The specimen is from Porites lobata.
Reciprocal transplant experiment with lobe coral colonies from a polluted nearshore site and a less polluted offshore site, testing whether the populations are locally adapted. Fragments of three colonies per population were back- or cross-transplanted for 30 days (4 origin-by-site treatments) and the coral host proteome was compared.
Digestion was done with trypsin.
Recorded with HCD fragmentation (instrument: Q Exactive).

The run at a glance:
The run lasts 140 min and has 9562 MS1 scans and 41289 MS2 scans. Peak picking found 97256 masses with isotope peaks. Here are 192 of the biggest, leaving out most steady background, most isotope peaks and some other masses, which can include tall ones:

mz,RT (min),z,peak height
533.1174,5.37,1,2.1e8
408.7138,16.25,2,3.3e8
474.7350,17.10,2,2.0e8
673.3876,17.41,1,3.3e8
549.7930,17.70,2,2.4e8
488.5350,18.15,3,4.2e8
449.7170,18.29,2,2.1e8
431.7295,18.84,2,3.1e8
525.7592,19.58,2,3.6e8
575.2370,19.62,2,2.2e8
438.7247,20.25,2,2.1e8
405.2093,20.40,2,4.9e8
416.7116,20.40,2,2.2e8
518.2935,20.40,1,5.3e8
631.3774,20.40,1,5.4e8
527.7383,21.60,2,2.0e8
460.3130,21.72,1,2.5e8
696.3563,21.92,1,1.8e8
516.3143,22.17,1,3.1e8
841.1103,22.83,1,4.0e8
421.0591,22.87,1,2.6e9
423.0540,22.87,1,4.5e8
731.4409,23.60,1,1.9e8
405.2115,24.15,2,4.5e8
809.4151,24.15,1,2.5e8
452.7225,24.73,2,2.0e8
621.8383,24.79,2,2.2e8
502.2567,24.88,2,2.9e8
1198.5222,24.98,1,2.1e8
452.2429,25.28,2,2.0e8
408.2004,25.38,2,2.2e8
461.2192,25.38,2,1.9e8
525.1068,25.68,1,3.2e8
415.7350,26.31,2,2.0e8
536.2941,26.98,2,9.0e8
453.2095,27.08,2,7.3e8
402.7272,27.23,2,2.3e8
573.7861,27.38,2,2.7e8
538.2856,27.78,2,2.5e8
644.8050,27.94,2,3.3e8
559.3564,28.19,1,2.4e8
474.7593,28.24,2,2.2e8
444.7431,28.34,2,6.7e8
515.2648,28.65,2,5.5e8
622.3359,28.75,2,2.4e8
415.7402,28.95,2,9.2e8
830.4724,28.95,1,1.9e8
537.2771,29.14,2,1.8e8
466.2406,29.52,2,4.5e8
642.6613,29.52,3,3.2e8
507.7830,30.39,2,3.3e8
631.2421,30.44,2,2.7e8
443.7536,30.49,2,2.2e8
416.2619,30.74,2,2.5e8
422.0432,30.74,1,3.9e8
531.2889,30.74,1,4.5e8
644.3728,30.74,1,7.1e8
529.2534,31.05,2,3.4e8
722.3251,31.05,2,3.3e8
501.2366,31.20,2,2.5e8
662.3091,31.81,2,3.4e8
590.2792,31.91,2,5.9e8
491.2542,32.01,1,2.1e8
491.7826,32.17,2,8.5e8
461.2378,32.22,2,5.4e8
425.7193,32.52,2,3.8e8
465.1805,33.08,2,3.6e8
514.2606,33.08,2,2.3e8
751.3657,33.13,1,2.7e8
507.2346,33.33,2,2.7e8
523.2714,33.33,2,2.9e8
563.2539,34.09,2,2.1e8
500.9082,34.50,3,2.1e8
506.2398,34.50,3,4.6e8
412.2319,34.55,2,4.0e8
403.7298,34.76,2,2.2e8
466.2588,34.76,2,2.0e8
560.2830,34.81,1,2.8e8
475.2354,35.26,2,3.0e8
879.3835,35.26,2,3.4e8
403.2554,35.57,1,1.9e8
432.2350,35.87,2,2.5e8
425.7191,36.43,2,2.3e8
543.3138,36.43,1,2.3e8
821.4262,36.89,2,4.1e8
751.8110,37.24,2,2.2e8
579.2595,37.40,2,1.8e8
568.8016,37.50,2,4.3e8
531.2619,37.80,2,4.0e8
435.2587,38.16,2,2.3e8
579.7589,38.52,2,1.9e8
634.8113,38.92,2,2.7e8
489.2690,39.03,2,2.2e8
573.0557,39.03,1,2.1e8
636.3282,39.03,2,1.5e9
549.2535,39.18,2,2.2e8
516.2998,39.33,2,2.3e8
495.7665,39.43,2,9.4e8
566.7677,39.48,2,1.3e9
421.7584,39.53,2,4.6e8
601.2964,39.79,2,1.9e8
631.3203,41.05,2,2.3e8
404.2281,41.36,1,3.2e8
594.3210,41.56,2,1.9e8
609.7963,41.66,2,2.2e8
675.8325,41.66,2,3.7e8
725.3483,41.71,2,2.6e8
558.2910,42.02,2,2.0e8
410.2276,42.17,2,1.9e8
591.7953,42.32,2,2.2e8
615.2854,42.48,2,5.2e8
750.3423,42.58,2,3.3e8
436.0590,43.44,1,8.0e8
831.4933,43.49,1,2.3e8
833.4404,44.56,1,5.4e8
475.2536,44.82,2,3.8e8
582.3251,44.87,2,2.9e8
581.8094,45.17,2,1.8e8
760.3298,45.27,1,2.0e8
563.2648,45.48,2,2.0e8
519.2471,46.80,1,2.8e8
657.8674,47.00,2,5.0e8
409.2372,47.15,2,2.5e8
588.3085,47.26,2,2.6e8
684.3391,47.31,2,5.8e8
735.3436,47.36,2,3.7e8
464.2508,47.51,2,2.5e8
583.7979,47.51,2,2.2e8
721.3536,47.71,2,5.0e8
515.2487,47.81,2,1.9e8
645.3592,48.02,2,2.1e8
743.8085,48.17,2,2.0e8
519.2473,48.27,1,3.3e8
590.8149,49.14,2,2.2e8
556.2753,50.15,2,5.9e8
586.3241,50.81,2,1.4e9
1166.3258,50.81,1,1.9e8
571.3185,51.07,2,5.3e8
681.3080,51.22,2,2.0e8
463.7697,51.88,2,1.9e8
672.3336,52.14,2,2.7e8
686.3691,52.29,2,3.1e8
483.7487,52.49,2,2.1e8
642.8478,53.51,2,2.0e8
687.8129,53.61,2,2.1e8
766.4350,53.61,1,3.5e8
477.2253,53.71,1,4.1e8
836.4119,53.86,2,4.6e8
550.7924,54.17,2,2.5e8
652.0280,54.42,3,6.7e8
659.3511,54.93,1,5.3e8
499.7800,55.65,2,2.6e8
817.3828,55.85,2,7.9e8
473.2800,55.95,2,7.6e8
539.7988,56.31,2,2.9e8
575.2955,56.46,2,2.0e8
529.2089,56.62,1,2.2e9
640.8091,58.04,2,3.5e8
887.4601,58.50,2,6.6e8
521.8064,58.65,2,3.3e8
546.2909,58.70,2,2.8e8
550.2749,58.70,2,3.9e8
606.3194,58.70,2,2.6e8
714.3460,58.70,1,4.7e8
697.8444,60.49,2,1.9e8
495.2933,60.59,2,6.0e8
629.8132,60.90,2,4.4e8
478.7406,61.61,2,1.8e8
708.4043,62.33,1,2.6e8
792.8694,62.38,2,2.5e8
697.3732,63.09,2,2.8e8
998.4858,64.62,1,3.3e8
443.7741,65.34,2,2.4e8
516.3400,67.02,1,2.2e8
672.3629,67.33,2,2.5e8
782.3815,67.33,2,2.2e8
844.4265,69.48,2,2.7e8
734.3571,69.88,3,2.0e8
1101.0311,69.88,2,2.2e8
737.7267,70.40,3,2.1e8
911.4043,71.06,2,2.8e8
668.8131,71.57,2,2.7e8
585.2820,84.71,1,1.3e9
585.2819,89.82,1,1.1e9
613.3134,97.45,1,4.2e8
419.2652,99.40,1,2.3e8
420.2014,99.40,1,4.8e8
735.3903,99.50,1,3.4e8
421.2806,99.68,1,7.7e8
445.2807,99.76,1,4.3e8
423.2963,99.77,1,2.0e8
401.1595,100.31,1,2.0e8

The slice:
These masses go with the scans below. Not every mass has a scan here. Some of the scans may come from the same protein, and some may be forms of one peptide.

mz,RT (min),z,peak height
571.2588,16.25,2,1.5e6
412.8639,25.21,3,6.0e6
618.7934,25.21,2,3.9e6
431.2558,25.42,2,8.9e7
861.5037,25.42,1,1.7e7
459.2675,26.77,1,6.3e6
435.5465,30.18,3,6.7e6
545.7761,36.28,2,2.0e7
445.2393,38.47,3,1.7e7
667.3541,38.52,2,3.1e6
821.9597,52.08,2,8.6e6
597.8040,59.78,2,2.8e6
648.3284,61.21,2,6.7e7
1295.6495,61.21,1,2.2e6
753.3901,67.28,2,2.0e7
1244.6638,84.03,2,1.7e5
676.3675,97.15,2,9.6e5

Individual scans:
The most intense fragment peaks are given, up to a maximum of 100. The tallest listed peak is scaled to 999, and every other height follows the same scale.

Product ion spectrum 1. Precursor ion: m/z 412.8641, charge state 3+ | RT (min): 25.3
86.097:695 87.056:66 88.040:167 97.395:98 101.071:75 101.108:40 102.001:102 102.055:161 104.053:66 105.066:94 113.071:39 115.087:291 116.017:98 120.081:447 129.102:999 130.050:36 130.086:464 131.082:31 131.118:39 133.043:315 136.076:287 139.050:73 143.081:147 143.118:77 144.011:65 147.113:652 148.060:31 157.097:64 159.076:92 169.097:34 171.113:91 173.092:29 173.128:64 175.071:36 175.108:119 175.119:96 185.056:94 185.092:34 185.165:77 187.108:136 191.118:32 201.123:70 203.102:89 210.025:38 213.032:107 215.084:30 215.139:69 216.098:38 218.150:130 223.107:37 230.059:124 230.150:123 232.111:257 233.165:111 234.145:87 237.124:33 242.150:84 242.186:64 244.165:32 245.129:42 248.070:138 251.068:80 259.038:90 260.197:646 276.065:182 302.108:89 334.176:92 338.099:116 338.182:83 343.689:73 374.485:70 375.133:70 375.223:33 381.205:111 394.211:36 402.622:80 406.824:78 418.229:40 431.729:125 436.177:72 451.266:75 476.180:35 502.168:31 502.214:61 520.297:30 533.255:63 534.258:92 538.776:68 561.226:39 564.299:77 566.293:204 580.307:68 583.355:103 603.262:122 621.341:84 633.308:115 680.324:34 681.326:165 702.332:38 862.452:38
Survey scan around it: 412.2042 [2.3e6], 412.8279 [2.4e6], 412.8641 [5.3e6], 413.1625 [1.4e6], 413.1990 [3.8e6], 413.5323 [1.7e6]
Top hit: C(+57.02)DVTKEEDIK
ID confidence: 0.99
From: 17-beta-hydroxysteroid dehydrogenase 14 (PLOB_00006510, A0ABN8N8V4)
Explained peaks: 86.097 is Imm-L/I | 88.040 is Imm-D | 101.108 is Imm-K | 102.055 is Imm-E | 129.102 is y1-H2O | 130.086 is y1-NH3 | 133.043 is a1 | 147.113 is y1 | 242.186 is y2-H2O | 248.070 is a2 | 260.197 is y2 | 276.065 is b2 | 375.133 is b3 | 375.223 is y3 | 381.205 is y6^2 | 431.729 is y7^2 | 476.180 is b4 | 502.214 is KEED internal | 538.776 is y9^2 | 633.308 is y5 | 862.452 is y7

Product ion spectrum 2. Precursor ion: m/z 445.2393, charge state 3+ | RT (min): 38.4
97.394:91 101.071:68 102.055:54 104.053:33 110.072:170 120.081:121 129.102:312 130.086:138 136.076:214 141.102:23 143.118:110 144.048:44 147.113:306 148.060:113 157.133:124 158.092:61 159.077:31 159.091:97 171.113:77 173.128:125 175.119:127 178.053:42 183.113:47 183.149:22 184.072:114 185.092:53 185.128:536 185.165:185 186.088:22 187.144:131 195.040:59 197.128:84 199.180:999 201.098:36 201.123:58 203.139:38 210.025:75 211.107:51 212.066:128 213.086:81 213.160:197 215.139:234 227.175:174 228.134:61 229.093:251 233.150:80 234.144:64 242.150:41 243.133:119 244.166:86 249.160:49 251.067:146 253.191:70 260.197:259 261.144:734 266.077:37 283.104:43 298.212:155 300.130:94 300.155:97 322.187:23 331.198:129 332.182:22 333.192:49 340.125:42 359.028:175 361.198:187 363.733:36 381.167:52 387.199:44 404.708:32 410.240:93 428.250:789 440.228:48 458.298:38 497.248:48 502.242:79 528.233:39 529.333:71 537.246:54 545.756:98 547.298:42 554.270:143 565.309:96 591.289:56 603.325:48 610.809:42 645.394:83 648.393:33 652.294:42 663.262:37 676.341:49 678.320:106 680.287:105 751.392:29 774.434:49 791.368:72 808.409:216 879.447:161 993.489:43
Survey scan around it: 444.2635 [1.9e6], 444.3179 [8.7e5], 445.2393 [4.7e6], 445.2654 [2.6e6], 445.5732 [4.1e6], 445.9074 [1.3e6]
Top hit: LINNAGWHPPSK
ID confidence: 0.99
From: 17-beta-hydroxysteroid dehydrogenase 14 (PLOB_00006510, A0ABN8N8V4)
Explained peaks: 110.072 is Imm-H | 129.102 is y1-H2O | 130.086 is y1-NH3 | 147.113 is y1 | 159.091 is Imm-W | 199.180 is a2 | 227.175 is b2 | 234.144 is y2 | 300.130 is NNA internal | 331.198 is y3 | 381.167 is GWH internal | 404.708 is y7^2 | 410.240 is y4-H2O | 428.250 is y4 | 440.228 is y8^2 | 497.248 is y9^2 | 545.756 is y10-NH3^2 | 547.298 is y5-H2O | 554.270 is y10^2 | 565.309 is y5 | 610.809 is y11^2 | 751.392 is y6 | 808.409 is y7 | 879.447 is y8 | 993.489 is y9

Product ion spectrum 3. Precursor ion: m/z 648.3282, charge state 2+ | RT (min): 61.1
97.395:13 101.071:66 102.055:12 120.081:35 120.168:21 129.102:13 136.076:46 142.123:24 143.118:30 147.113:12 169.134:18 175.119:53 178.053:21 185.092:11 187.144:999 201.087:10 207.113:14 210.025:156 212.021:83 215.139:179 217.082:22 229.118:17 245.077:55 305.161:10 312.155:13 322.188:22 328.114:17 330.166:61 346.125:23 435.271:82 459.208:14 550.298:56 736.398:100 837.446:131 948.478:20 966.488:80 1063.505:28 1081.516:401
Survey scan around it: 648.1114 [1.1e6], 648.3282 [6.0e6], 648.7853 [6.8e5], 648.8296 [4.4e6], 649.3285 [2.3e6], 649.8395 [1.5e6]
Top hit: TIDETSVDLFR
ID confidence: 0.99
From: 17-beta-hydroxysteroid dehydrogenase 14 (PLOB_00006510, A0ABN8N8V4)
Explained peaks: 102.055 is Imm-E | 120.081 is Imm-F | 175.119 is y1 | 187.144 is a2 | 215.139 is b2 | 217.082 is DE-CO internal | 229.118 is ID internal | 245.077 is DE internal | 305.161 is y2-NH3 | 312.155 is b3-H2O | 322.188 is y2 | 328.114 is DET-H2O internal | 330.166 is b3 | 346.125 is DET internal | 435.271 is y3 | 459.208 is b4 | 550.298 is y4 | 736.398 is y6 | 837.446 is y7 | 948.478 is y8-H2O | 966.488 is y8 | 1063.505 is y9-H2O | 1081.516 is y9

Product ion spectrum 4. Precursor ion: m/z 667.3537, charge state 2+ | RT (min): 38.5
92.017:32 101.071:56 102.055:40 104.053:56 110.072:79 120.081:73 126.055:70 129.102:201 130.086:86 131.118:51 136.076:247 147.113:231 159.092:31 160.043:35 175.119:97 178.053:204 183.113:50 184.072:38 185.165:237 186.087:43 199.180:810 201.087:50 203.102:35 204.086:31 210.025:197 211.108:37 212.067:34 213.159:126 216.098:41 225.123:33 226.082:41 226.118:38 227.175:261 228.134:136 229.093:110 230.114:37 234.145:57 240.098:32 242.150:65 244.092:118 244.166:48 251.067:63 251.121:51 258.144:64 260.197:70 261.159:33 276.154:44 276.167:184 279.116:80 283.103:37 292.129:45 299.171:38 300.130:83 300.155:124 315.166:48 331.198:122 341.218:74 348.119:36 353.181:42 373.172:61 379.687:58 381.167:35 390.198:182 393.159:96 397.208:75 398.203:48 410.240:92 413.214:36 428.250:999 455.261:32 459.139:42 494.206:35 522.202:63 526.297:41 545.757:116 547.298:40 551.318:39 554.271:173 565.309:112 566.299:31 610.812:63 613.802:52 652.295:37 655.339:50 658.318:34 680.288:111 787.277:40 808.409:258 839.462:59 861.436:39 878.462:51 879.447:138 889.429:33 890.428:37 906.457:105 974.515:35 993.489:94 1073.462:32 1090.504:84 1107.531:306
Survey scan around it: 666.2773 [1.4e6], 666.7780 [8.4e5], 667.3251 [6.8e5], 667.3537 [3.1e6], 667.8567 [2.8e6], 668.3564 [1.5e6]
The same neutral mass as scan 2, in a different charge state and at about the same time. The peaks in common include scan 2's y3, y4, y5, y7, y8, y9, y10^2 and y11^2.
Top hit: LINNAGWHPPSK
ID confidence: 0.99
From: 17-beta-hydroxysteroid dehydrogenase 14 (PLOB_00006510, A0ABN8N8V4)
Explained peaks: 110.072 is Imm-H | 129.102 is y1-H2O | 130.086 is y1-NH3 | 147.113 is y1 | 159.092 is Imm-W | 186.087 is NA internal | 199.180 is a2 | 227.175 is b2 | 228.134 is IN internal | 229.093 is NN internal | 234.145 is y2 | 300.130 is NNA internal | 331.198 is y3 | 341.218 is b3 | 381.167 is GWH internal | 410.240 is y4-H2O | 413.214 is INNA internal | 428.250 is y4 | 455.261 is b4 | 526.297 is b5 | 545.757 is y10-NH3^2 | 547.298 is y5-H2O | 554.271 is y10^2 | 565.309 is y5 | 610.812 is y11^2 | 808.409 is y7 | 861.436 is y8-H2O | 878.462 is a8 | 879.447 is y8 | 889.429 is b8-NH3 | 890.428 is b8-NH3 isotope | 906.457 is b8 | 993.489 is y9 | 1090.504 is y10-NH3 | 1107.531 is y10

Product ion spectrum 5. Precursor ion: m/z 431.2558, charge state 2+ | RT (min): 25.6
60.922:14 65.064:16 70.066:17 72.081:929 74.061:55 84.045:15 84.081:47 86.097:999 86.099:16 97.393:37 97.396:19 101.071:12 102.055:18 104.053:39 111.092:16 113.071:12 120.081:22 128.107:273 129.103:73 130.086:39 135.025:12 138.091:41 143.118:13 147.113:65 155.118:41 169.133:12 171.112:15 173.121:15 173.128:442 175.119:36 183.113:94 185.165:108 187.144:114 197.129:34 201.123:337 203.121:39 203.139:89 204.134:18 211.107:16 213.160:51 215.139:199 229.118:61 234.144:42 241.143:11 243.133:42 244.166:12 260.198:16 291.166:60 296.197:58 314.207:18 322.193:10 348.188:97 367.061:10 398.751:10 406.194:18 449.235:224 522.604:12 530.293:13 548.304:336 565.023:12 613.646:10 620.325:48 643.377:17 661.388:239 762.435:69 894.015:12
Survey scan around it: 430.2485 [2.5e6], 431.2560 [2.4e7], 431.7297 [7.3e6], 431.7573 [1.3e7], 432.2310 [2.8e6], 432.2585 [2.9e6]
Top hit: VTIVTGGSK
ID confidence: 0.99
From: 17-beta-hydroxysteroid dehydrogenase 14 (PLOB_00006510, A0ABN8N8V4)
Explained peaks: 72.081 is Imm-V | 74.061 is Imm-T | 84.081 is Imm-K-NH3 | 86.097 is Imm-L/I | 129.103 is y1-H2O | 130.086 is y1-NH3 | 147.113 is y1 | 173.128 is a2 | 183.113 is b2-H2O | 185.165 is IV-CO internal | 187.144 is TI-CO internal | 197.129 is TI-H2O internal | 201.123 is b2 | 213.160 is IV internal | 215.139 is TI internal | 234.144 is y2 | 291.166 is y3 | 296.197 is b3-H2O | 314.207 is b3 | 322.193 is y7-H2O^2 | 348.188 is y4 | 449.235 is y5 | 530.293 is y6-H2O | 548.304 is y6 | 643.377 is y7-H2O | 661.388 is y7 | 762.435 is y8

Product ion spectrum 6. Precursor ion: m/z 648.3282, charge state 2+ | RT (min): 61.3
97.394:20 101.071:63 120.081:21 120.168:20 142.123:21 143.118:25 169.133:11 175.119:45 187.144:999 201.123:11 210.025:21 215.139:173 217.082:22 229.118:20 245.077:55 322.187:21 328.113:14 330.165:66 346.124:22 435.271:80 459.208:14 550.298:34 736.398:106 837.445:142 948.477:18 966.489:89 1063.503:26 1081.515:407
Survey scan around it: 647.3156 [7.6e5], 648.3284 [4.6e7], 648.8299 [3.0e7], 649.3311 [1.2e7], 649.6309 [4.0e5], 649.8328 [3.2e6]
The same precursor as scan 3 and at about the same time. The peaks in common include that scan's y1, y2, y3, y4, y6, y7, y8 and y9.
Top hit: TIDETSVDLFR
ID confidence: 0.99
From: 17-beta-hydroxysteroid dehydrogenase 14 (PLOB_00006510, A0ABN8N8V4)
Explained peaks: 120.081 is Imm-F | 175.119 is y1 | 187.144 is a2 | 201.123 is ID-CO internal | 215.139 is b2 | 217.082 is DE-CO internal | 229.118 is ID internal | 245.077 is DE internal | 322.187 is y2 | 328.113 is DET-H2O internal | 330.165 is b3 | 346.124 is DET internal | 435.271 is y3 | 459.208 is b4 | 550.298 is y4 | 736.398 is y6 | 837.445 is y7 | 948.477 is y8-H2O | 966.489 is y8 | 1063.503 is y9-H2O | 1081.515 is y9

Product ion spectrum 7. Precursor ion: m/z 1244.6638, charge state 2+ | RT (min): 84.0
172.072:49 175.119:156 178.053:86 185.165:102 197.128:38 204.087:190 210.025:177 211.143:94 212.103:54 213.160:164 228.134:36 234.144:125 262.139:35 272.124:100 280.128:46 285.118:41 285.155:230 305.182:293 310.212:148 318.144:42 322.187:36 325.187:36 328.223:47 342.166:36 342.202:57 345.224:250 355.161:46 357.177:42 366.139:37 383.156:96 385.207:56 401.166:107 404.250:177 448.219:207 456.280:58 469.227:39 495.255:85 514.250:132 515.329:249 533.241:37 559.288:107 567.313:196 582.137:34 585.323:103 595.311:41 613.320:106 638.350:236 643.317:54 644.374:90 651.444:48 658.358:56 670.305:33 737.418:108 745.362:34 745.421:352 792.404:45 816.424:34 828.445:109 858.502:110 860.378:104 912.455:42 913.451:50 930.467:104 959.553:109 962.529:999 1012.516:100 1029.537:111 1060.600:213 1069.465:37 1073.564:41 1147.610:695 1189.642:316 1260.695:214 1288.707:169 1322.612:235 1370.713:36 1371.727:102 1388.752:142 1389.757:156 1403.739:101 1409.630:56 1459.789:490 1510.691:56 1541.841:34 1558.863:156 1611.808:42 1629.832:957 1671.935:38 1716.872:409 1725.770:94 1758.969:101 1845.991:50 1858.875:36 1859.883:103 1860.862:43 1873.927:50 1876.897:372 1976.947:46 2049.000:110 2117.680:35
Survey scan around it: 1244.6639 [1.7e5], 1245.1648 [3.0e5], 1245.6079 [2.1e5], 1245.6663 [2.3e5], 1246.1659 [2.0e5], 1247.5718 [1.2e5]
Top hit: GNIINMSSLVAQIGQPGAVAYVASK
ID confidence: 0.99
From: 17-beta-hydroxysteroid dehydrogenase 14 (PLOB_00006510, A0ABN8N8V4)
Explained peaks: 172.072 is b2 | 228.134 is GAV internal | 234.144 is y2 | 285.155 is b3 | 305.182 is y3 | 325.187 is PGAV internal | 404.250 is y4 | 495.255 is b5-NH3 | 559.288 is PGAVAY internal | 567.313 is y5 | 638.350 is y6 | 643.317 is b6 | 737.418 is y7 | 912.455 is b9-H2O | 913.451 is b9-NH3 | 930.467 is b9 | 962.529 is y10 | 1012.516 is b10-NH3 | 1029.537 is b10 | 1073.564 is y11-NH3 | 1147.610 is y12 | 1260.695 is y13 | 1371.727 is y14-NH3 | 1388.752 is y14 | 1389.757 is y14 isotope | 1459.789 is y15 | 1541.841 is y16-NH3 | 1558.863 is y16 | 1671.935 is y17 | 1758.969 is y18 | 1845.991 is y19

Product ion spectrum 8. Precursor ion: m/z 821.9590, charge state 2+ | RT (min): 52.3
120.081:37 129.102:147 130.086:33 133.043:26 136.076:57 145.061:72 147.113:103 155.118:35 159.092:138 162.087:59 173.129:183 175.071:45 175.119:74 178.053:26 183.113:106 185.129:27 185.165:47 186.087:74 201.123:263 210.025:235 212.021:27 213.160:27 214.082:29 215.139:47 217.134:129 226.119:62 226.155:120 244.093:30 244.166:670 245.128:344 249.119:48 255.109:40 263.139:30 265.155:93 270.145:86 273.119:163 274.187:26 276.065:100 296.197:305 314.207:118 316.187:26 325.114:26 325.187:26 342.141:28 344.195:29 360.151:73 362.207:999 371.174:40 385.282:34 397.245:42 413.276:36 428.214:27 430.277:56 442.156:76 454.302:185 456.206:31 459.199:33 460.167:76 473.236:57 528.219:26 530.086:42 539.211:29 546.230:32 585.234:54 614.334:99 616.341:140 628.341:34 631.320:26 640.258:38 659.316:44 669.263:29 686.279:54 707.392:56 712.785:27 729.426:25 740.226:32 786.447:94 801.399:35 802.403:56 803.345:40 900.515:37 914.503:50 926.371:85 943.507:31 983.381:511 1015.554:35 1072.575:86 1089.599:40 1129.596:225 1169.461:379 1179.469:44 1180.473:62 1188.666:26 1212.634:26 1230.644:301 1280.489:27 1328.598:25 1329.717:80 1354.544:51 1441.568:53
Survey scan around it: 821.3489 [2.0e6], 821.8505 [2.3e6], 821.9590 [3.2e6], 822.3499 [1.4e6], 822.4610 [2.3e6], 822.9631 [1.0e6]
Top hit: VTIVTGGTQGIGEGVVR
ID confidence: 0.99
From: a variant or close relative of 17-beta-hydroxysteroid dehydrogenase 14 (PLOB_00006510, A0ABN8N8V4)
Explained peaks: 173.129 is a2 | 175.119 is y1 | 183.113 is b2-H2O | 201.123 is b2 | 244.093 is GEG internal | 274.187 is y2 | 296.197 is b3-H2O | 314.207 is b3 | 385.282 is a4 | 413.276 is b4 | 430.277 is y4 | 616.341 is y6 | 786.447 is y8 | 914.503 is b10 | 1015.554 is y10 | 1072.575 is y11 | 1129.596 is y12 | 1212.634 is y13-H2O | 1230.644 is y13 | 1329.717 is y14

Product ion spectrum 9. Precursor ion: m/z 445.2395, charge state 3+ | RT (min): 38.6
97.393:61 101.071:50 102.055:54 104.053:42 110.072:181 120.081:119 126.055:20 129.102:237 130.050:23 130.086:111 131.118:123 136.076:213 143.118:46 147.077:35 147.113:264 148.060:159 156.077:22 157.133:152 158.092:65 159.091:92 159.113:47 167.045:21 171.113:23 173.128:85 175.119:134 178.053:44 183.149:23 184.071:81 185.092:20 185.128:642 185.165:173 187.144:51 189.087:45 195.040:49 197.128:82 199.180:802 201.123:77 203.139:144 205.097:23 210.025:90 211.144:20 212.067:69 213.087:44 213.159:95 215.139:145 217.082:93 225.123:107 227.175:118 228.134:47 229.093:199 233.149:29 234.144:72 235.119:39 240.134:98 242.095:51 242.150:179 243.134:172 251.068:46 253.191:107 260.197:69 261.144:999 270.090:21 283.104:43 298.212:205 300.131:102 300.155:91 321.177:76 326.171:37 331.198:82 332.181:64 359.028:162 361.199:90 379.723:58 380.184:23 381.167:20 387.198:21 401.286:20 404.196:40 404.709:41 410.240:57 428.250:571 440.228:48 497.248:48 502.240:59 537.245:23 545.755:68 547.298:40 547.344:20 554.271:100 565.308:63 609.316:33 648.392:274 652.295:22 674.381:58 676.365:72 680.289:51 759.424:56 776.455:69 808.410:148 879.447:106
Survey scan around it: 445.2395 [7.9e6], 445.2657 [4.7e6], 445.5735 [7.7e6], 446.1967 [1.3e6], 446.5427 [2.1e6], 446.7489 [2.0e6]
Same precursor as scan 2 and at about the same time. Shared peaks include scan 2's y4, y5, y7, y7^2, y8, y8^2, y9^2 and y10^2.
Top hit: LINNAGWHPPSK
ID confidence: 0.99
From: 17-beta-hydroxysteroid dehydrogenase 14 (PLOB_00006510, A0ABN8N8V4)
Explained peaks: 110.072 is Imm-H | 129.102 is y1-H2O | 130.086 is y1-NH3 | 147.113 is y1 | 159.091 is Imm-W | 199.180 is a2 | 227.175 is b2 | 234.144 is y2 | 300.131 is NNA internal | 331.198 is y3 | 381.167 is GWH internal | 404.709 is y7^2 | 410.240 is y4-H2O | 428.250 is y4 | 440.228 is y8^2 | 497.248 is y9^2 | 545.755 is y10-NH3^2 | 547.298 is y5-H2O | 554.271 is y10^2 | 565.308 is y5 | 808.410 is y7 | 879.447 is y8

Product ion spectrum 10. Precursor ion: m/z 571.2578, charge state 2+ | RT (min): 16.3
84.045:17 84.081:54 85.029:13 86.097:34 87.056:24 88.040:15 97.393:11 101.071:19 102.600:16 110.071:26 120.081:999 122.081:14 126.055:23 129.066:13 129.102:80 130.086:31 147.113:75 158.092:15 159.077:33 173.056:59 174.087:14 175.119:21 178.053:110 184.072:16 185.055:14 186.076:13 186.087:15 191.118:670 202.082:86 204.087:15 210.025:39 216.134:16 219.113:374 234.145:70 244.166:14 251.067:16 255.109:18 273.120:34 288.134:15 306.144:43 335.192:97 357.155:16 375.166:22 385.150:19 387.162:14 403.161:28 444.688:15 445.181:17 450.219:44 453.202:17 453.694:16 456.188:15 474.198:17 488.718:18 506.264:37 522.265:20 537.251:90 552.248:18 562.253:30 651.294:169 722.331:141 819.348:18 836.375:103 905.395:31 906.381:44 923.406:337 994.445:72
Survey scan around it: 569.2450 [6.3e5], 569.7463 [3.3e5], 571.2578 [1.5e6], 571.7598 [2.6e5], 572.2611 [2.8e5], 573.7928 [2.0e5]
Top hit: FASNANSDTSK
ID confidence: 0.99
From: Carbohydrate-binding module family 96 domain-containing protein (PLOB_00049364, A0ABN8PYG4)
Explained peaks: 84.081 is Imm-K-NH3 | 87.056 is Imm-N | 88.040 is Imm-D | 120.081 is Imm-F | 129.102 is y1-H2O | 130.086 is y1-NH3 | 147.113 is y1 | 158.092 is NA-CO internal | 159.077 is AS internal | 174.087 is SN-CO internal | 184.072 is SN-H2O internal | 186.087 is NA internal | 191.118 is a2 | 202.082 is SN internal | 216.134 is y2-H2O | 219.113 is b2 | 234.145 is y2 | 255.109 is ASN-H2O internal | 273.120 is ASN internal | 288.134 is b3-H2O | 306.144 is b3 | 335.192 is y3 | 387.162 is SNAN internal | 403.161 is b4-NH3 | 450.219 is y4 | 453.202 is y9-H2O^2 | 453.694 is y9-NH3^2 | 474.198 is b5-NH3 | 488.718 is y10-H2O^2 | 537.251 is y5 | 562.253 is parent-H2O^2 | 651.294 is y6 | 722.331 is y7 | 819.348 is y8-NH3 | 836.375 is y8 | 905.395 is y9-H2O | 906.381 is y9-NH3 | 923.406 is y9 | 994.445 is y10

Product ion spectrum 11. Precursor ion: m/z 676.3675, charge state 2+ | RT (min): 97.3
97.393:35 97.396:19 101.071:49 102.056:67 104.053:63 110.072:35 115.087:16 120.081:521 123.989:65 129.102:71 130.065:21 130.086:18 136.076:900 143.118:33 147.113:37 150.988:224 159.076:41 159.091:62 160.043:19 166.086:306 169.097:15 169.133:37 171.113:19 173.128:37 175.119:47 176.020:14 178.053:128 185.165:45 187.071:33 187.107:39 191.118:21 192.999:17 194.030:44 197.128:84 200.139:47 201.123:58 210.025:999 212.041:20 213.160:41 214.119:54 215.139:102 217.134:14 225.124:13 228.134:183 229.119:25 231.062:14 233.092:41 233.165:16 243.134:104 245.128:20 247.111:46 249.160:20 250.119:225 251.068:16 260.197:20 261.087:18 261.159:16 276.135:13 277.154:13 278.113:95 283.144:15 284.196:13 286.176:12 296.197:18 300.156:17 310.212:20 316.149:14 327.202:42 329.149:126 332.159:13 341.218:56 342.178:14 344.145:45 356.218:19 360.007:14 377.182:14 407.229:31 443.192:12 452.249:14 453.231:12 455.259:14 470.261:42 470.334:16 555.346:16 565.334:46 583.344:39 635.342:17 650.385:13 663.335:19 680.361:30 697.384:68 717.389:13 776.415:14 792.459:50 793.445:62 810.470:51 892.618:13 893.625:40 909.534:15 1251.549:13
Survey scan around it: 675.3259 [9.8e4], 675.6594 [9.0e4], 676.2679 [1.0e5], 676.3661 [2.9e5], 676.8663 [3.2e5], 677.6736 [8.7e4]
Top hit: ELLNLNLVNYF
ID confidence: 0.99
From: 17-beta-hydroxysteroid dehydrogenase 14 (PLOB_00006510, A0ABN8N8V4)
Explained peaks: 102.056 is a1 | 120.081 is Imm-F | 136.076 is Imm-Y | 166.086 is y1 | 215.139 is a2 | 225.124 is b2-H2O | 243.134 is b2 | 327.202 is NLV internal | 329.149 is y2 | 341.218 is LLN internal | 342.178 is NLN internal | 356.218 is b3 | 377.182 is VNY internal | 443.192 is y3 | 452.249 is b4-H2O | 453.231 is b4-NH3 | 455.259 is LNLN internal | 470.261 is b4 | 555.346 is a5 | 565.334 is b5-H2O | 583.344 is b5 | 680.361 is b6-NH3 | 697.384 is b6 | 792.459 is b7-H2O | 793.445 is b7-NH3 | 810.470 is b7 | 909.534 is b8

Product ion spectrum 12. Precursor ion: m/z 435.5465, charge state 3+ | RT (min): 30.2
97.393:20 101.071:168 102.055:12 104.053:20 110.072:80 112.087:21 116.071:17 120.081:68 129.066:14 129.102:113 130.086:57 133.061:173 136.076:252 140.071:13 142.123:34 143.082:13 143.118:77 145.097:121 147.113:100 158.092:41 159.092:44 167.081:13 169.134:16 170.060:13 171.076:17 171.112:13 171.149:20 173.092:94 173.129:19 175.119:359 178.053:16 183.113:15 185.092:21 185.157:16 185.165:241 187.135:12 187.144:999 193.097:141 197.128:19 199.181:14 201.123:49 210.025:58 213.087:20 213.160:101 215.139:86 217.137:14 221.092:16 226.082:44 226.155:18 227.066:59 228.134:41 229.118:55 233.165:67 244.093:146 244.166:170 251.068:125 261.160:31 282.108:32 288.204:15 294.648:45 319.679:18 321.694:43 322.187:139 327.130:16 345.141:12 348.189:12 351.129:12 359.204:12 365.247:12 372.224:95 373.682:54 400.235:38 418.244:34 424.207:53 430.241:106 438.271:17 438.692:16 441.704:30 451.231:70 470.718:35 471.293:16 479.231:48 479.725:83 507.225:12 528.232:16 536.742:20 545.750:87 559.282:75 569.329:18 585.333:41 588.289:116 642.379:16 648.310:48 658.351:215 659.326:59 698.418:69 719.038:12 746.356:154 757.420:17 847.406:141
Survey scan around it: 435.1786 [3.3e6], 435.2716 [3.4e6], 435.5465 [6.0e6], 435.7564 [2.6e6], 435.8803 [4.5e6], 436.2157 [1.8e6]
Top hit: TIDQTSAHEFR
ID confidence: 0.99
From: a variant or close relative of 17-beta-hydroxysteroid dehydrogenase 14 (PLOB_00006510, A0ABN8N8V4)
Explained peaks: 101.071 is Imm-Q | 102.055 is Imm-E | 110.072 is Imm-H | 112.087 is Imm-R-NH3 | 120.081 is Imm-F | 158.092 is y1-NH3 | 175.119 is y1 | 187.144 is a2 | 197.128 is b2-H2O | 201.123 is ID-CO internal | 215.139 is b2 | 229.118 is ID internal | 244.093 is DQ internal | 294.648 is y4^2 | 322.187 is y2 | 327.130 is DQT-H2O internal | 345.141 is DQT internal | 373.682 is y6^2 | 424.207 is y7^2 | 451.231 is y3 | 479.231 is y8-H2O^2 | 479.725 is y8-NH3^2 | 536.742 is y9-H2O^2 | 545.750 is y9^2 | 588.289 is y4 | 659.326 is y5 | 746.356 is y6 | 847.406 is y7

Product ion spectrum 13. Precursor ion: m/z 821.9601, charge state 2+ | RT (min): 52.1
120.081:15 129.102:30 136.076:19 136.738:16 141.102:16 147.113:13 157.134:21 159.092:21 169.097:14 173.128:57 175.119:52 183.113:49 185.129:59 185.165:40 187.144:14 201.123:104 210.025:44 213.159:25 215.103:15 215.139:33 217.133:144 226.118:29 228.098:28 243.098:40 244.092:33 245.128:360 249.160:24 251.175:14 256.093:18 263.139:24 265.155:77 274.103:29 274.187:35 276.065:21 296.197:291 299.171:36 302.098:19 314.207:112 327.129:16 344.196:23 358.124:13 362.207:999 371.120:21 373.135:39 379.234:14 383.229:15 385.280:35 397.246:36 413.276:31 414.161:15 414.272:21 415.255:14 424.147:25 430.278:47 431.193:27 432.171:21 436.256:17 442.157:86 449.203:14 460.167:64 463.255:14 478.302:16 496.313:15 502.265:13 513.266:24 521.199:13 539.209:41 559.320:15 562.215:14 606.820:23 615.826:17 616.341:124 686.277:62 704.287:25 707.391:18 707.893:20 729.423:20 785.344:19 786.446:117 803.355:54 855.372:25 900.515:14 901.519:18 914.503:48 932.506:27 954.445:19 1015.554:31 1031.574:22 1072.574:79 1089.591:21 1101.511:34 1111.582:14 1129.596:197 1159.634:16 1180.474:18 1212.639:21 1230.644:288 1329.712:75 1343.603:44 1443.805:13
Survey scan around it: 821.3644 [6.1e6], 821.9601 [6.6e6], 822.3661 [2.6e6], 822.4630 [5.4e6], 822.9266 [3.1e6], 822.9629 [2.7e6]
The same precursor as scan 8 and at about the same time. Shared peaks include scan 8's y4, y6, y8, y10, y11, y12, y13 and y14.
Top hit: VTIVTGGTQGIGEGVVR
ID confidence: 0.99
From: a variant or close relative of 17-beta-hydroxysteroid dehydrogenase 14 (PLOB_00006510, A0ABN8N8V4)
Explained peaks: 173.128 is a2 | 175.119 is y1 | 183.113 is b2-H2O | 201.123 is b2 | 244.092 is GEG internal | 274.187 is y2 | 296.197 is b3-H2O | 299.171 is QGI internal | 314.207 is b3 | 385.280 is a4 | 413.276 is b4 | 415.255 is TIVT internal | 430.278 is y4 | 496.313 is b5-H2O | 559.320 is y5 | 606.820 is y13-H2O^2 | 615.826 is y13^2 | 616.341 is y6 | 786.446 is y8 | 914.503 is b10 | 1015.554 is y10 | 1072.574 is y11 | 1111.582 is y12-H2O | 1129.596 is y12 | 1212.639 is y13-H2O | 1230.644 is y13 | 1329.712 is y14

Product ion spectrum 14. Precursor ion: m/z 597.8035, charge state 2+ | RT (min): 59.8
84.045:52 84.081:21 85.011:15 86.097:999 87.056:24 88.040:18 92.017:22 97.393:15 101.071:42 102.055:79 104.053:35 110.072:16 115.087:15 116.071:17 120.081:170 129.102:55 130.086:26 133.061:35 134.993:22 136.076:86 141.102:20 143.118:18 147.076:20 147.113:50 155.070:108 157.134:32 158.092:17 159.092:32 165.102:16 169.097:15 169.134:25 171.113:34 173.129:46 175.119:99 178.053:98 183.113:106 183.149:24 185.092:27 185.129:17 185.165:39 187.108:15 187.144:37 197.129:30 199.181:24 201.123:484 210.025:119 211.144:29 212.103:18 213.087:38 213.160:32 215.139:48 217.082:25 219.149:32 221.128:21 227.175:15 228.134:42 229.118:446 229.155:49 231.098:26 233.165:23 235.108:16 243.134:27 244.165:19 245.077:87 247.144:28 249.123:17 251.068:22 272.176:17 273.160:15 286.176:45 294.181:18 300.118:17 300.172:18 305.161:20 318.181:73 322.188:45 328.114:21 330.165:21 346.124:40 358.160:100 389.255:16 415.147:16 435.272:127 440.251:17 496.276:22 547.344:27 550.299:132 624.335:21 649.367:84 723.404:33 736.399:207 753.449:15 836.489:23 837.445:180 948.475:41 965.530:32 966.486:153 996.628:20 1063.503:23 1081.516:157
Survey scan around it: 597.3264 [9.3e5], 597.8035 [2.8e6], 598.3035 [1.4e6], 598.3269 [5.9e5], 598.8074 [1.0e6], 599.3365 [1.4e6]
Relative to scan 3, the neutral mass is about 101.05 Da lighter. Shared peaks include that scan's y1, y2, y3, y4, y6, y7, y8 and y9. Moved by the same mass: scan 3's b3 to 229.118 (b2 here), b4 to 358.160 (b3 here).
Top hit: IDETSVDLFR
ID confidence: 0.99
From: 17-beta-hydroxysteroid dehydrogenase 14 (PLOB_00006510, A0ABN8N8V4)
Explained peaks: 84.045 is Imm-E-H2O | 86.097 is Imm-L/I | 88.040 is Imm-D | 102.055 is Imm-E | 120.081 is Imm-F | 158.092 is y1-NH3 | 169.097 is SV-H2O internal | 175.119 is y1 | 187.108 is SV internal | 201.123 is a2 | 213.087 is ET-H2O internal | 217.082 is DE-CO internal | 229.118 is b2 | 231.098 is ET internal | 245.077 is DE internal | 305.161 is y2-NH3 | 322.188 is y2 | 328.114 is DET-H2O internal | 330.165 is a3 | 346.124 is DET internal | 358.160 is b3 | 435.272 is y3 | 550.299 is y4 | 649.367 is y5 | 736.399 is y6 | 837.445 is y7 | 948.475 is y8-H2O | 966.486 is y8 | 1063.503 is y9-H2O | 1081.516 is y9

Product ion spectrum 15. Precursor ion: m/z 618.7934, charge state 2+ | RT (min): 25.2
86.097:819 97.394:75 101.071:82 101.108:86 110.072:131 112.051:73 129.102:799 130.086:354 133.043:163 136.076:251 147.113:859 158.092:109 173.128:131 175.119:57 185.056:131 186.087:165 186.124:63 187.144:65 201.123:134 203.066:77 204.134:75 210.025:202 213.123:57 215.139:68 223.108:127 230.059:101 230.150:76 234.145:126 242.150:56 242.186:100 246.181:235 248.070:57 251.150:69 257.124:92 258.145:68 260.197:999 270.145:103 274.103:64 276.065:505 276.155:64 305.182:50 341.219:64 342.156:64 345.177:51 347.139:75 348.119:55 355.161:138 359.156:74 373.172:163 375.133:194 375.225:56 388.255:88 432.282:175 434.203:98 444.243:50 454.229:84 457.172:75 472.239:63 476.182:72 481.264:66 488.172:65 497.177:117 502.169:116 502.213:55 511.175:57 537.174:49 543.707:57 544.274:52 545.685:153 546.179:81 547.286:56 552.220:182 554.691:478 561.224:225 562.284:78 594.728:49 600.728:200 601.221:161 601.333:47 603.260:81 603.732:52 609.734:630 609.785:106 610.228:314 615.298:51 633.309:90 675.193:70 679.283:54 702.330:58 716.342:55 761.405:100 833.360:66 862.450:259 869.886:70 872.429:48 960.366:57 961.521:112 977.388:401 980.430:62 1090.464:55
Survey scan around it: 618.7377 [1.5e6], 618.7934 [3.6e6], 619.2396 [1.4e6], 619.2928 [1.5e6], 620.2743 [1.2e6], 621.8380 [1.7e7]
The same neutral mass as scan 1, at another charge and at about the same time. The peaks in common include that scan's b2, b3, b4, y1, y2, y3, y5 and y7.
Top hit: C(+57.02)DVTKEEDIK
ID confidence: 0.99
From: 17-beta-hydroxysteroid dehydrogenase 14 (PLOB_00006510, A0ABN8N8V4)
Explained peaks: 86.097 is Imm-L/I | 101.108 is Imm-K | 129.102 is y1-H2O | 130.086 is y1-NH3 | 133.043 is a1 | 147.113 is y1 | 242.186 is y2-H2O | 248.070 is a2 | 260.197 is y2 | 276.065 is b2 | 347.139 is a3 | 375.133 is b3 | 375.225 is y3 | 444.243 is DVTK internal | 476.182 is b4 | 481.264 is y8^2 | 502.213 is KEED internal | 609.785 is parent-H2O^2 | 615.298 is y5-H2O | 633.309 is y5 | 761.405 is y6 | 862.450 is y7 | 960.366 is b8-NH3 | 961.521 is y8 | 977.388 is b8 | 1090.464 is b9

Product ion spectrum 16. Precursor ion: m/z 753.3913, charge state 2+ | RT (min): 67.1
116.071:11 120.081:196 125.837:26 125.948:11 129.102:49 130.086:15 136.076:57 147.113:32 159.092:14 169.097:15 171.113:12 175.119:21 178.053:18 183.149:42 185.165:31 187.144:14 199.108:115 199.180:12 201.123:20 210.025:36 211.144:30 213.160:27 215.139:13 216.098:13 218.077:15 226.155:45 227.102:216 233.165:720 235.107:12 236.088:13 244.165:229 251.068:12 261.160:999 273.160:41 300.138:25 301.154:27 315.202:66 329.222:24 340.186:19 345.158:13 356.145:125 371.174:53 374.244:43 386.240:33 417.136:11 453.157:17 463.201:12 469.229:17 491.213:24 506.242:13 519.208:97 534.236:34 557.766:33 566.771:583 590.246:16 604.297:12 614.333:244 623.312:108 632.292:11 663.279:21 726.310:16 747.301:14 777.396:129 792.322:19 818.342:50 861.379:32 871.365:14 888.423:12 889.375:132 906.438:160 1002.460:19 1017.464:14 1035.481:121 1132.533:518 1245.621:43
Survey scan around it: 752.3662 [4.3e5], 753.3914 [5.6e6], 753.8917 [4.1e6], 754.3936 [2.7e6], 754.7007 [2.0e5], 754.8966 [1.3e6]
Top hit: none found

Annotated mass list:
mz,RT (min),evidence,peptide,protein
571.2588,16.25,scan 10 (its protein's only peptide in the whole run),FASNANSDTSK,Carbohydrate-binding module family 96 domain-containing protein (A0ABN8PYG4) (rests on one peptide)
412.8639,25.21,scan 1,C(+57.02)DVTKEEDIK,17-beta-hydroxysteroid dehydrogenase 14 (A0ABN8N8V4)
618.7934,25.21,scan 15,C(+57.02)DVTKEEDIK,17-beta-hydroxysteroid dehydrogenase 14 (A0ABN8N8V4)
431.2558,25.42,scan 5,VTIVTGGSK,17-beta-hydroxysteroid dehydrogenase 14 (A0ABN8N8V4)
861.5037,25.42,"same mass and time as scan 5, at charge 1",VTIVTGGSK,17-beta-hydroxysteroid dehydrogenase 14 (A0ABN8N8V4)
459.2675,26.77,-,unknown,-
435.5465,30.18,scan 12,TIDQTSAHEFR,a variant or close relative of 17-beta-hydroxysteroid dehydrogenase 14 (A0ABN8N8V4)
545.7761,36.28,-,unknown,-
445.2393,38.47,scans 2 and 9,LINNAGWHPPSK,17-beta-hydroxysteroid dehydrogenase 14 (A0ABN8N8V4)
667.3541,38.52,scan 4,LINNAGWHPPSK,17-beta-hydroxysteroid dehydrogenase 14 (A0ABN8N8V4)
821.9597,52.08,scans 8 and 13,VTIVTGGTQGIGEGVVR,a variant or close relative of 17-beta-hydroxysteroid dehydrogenase 14 (A0ABN8N8V4)
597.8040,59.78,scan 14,IDETSVDLFR,17-beta-hydroxysteroid dehydrogenase 14 (A0ABN8N8V4)
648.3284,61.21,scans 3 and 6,TIDETSVDLFR,17-beta-hydroxysteroid dehydrogenase 14 (A0ABN8N8V4)
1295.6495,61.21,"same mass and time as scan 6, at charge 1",TIDETSVDLFR,17-beta-hydroxysteroid dehydrogenase 14 (A0ABN8N8V4)
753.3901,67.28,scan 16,unknown,-
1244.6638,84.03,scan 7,GNIINMSSLVAQIGQPGAVAYVASK,17-beta-hydroxysteroid dehydrogenase 14 (A0ABN8N8V4)
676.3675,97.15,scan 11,ELLNLNLVNYF,17-beta-hydroxysteroid dehydrogenase 14 (A0ABN8N8V4)

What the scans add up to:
- Scans 1, 2, 3, 4, 5, 6, 7, 8, 9, 11, 12, 13, 14 and 15: 9 peptides of 17-beta-hydroxysteroid dehydrogenase 14 (PLOB_00006510, A0ABN8N8V4) or of its close relatives.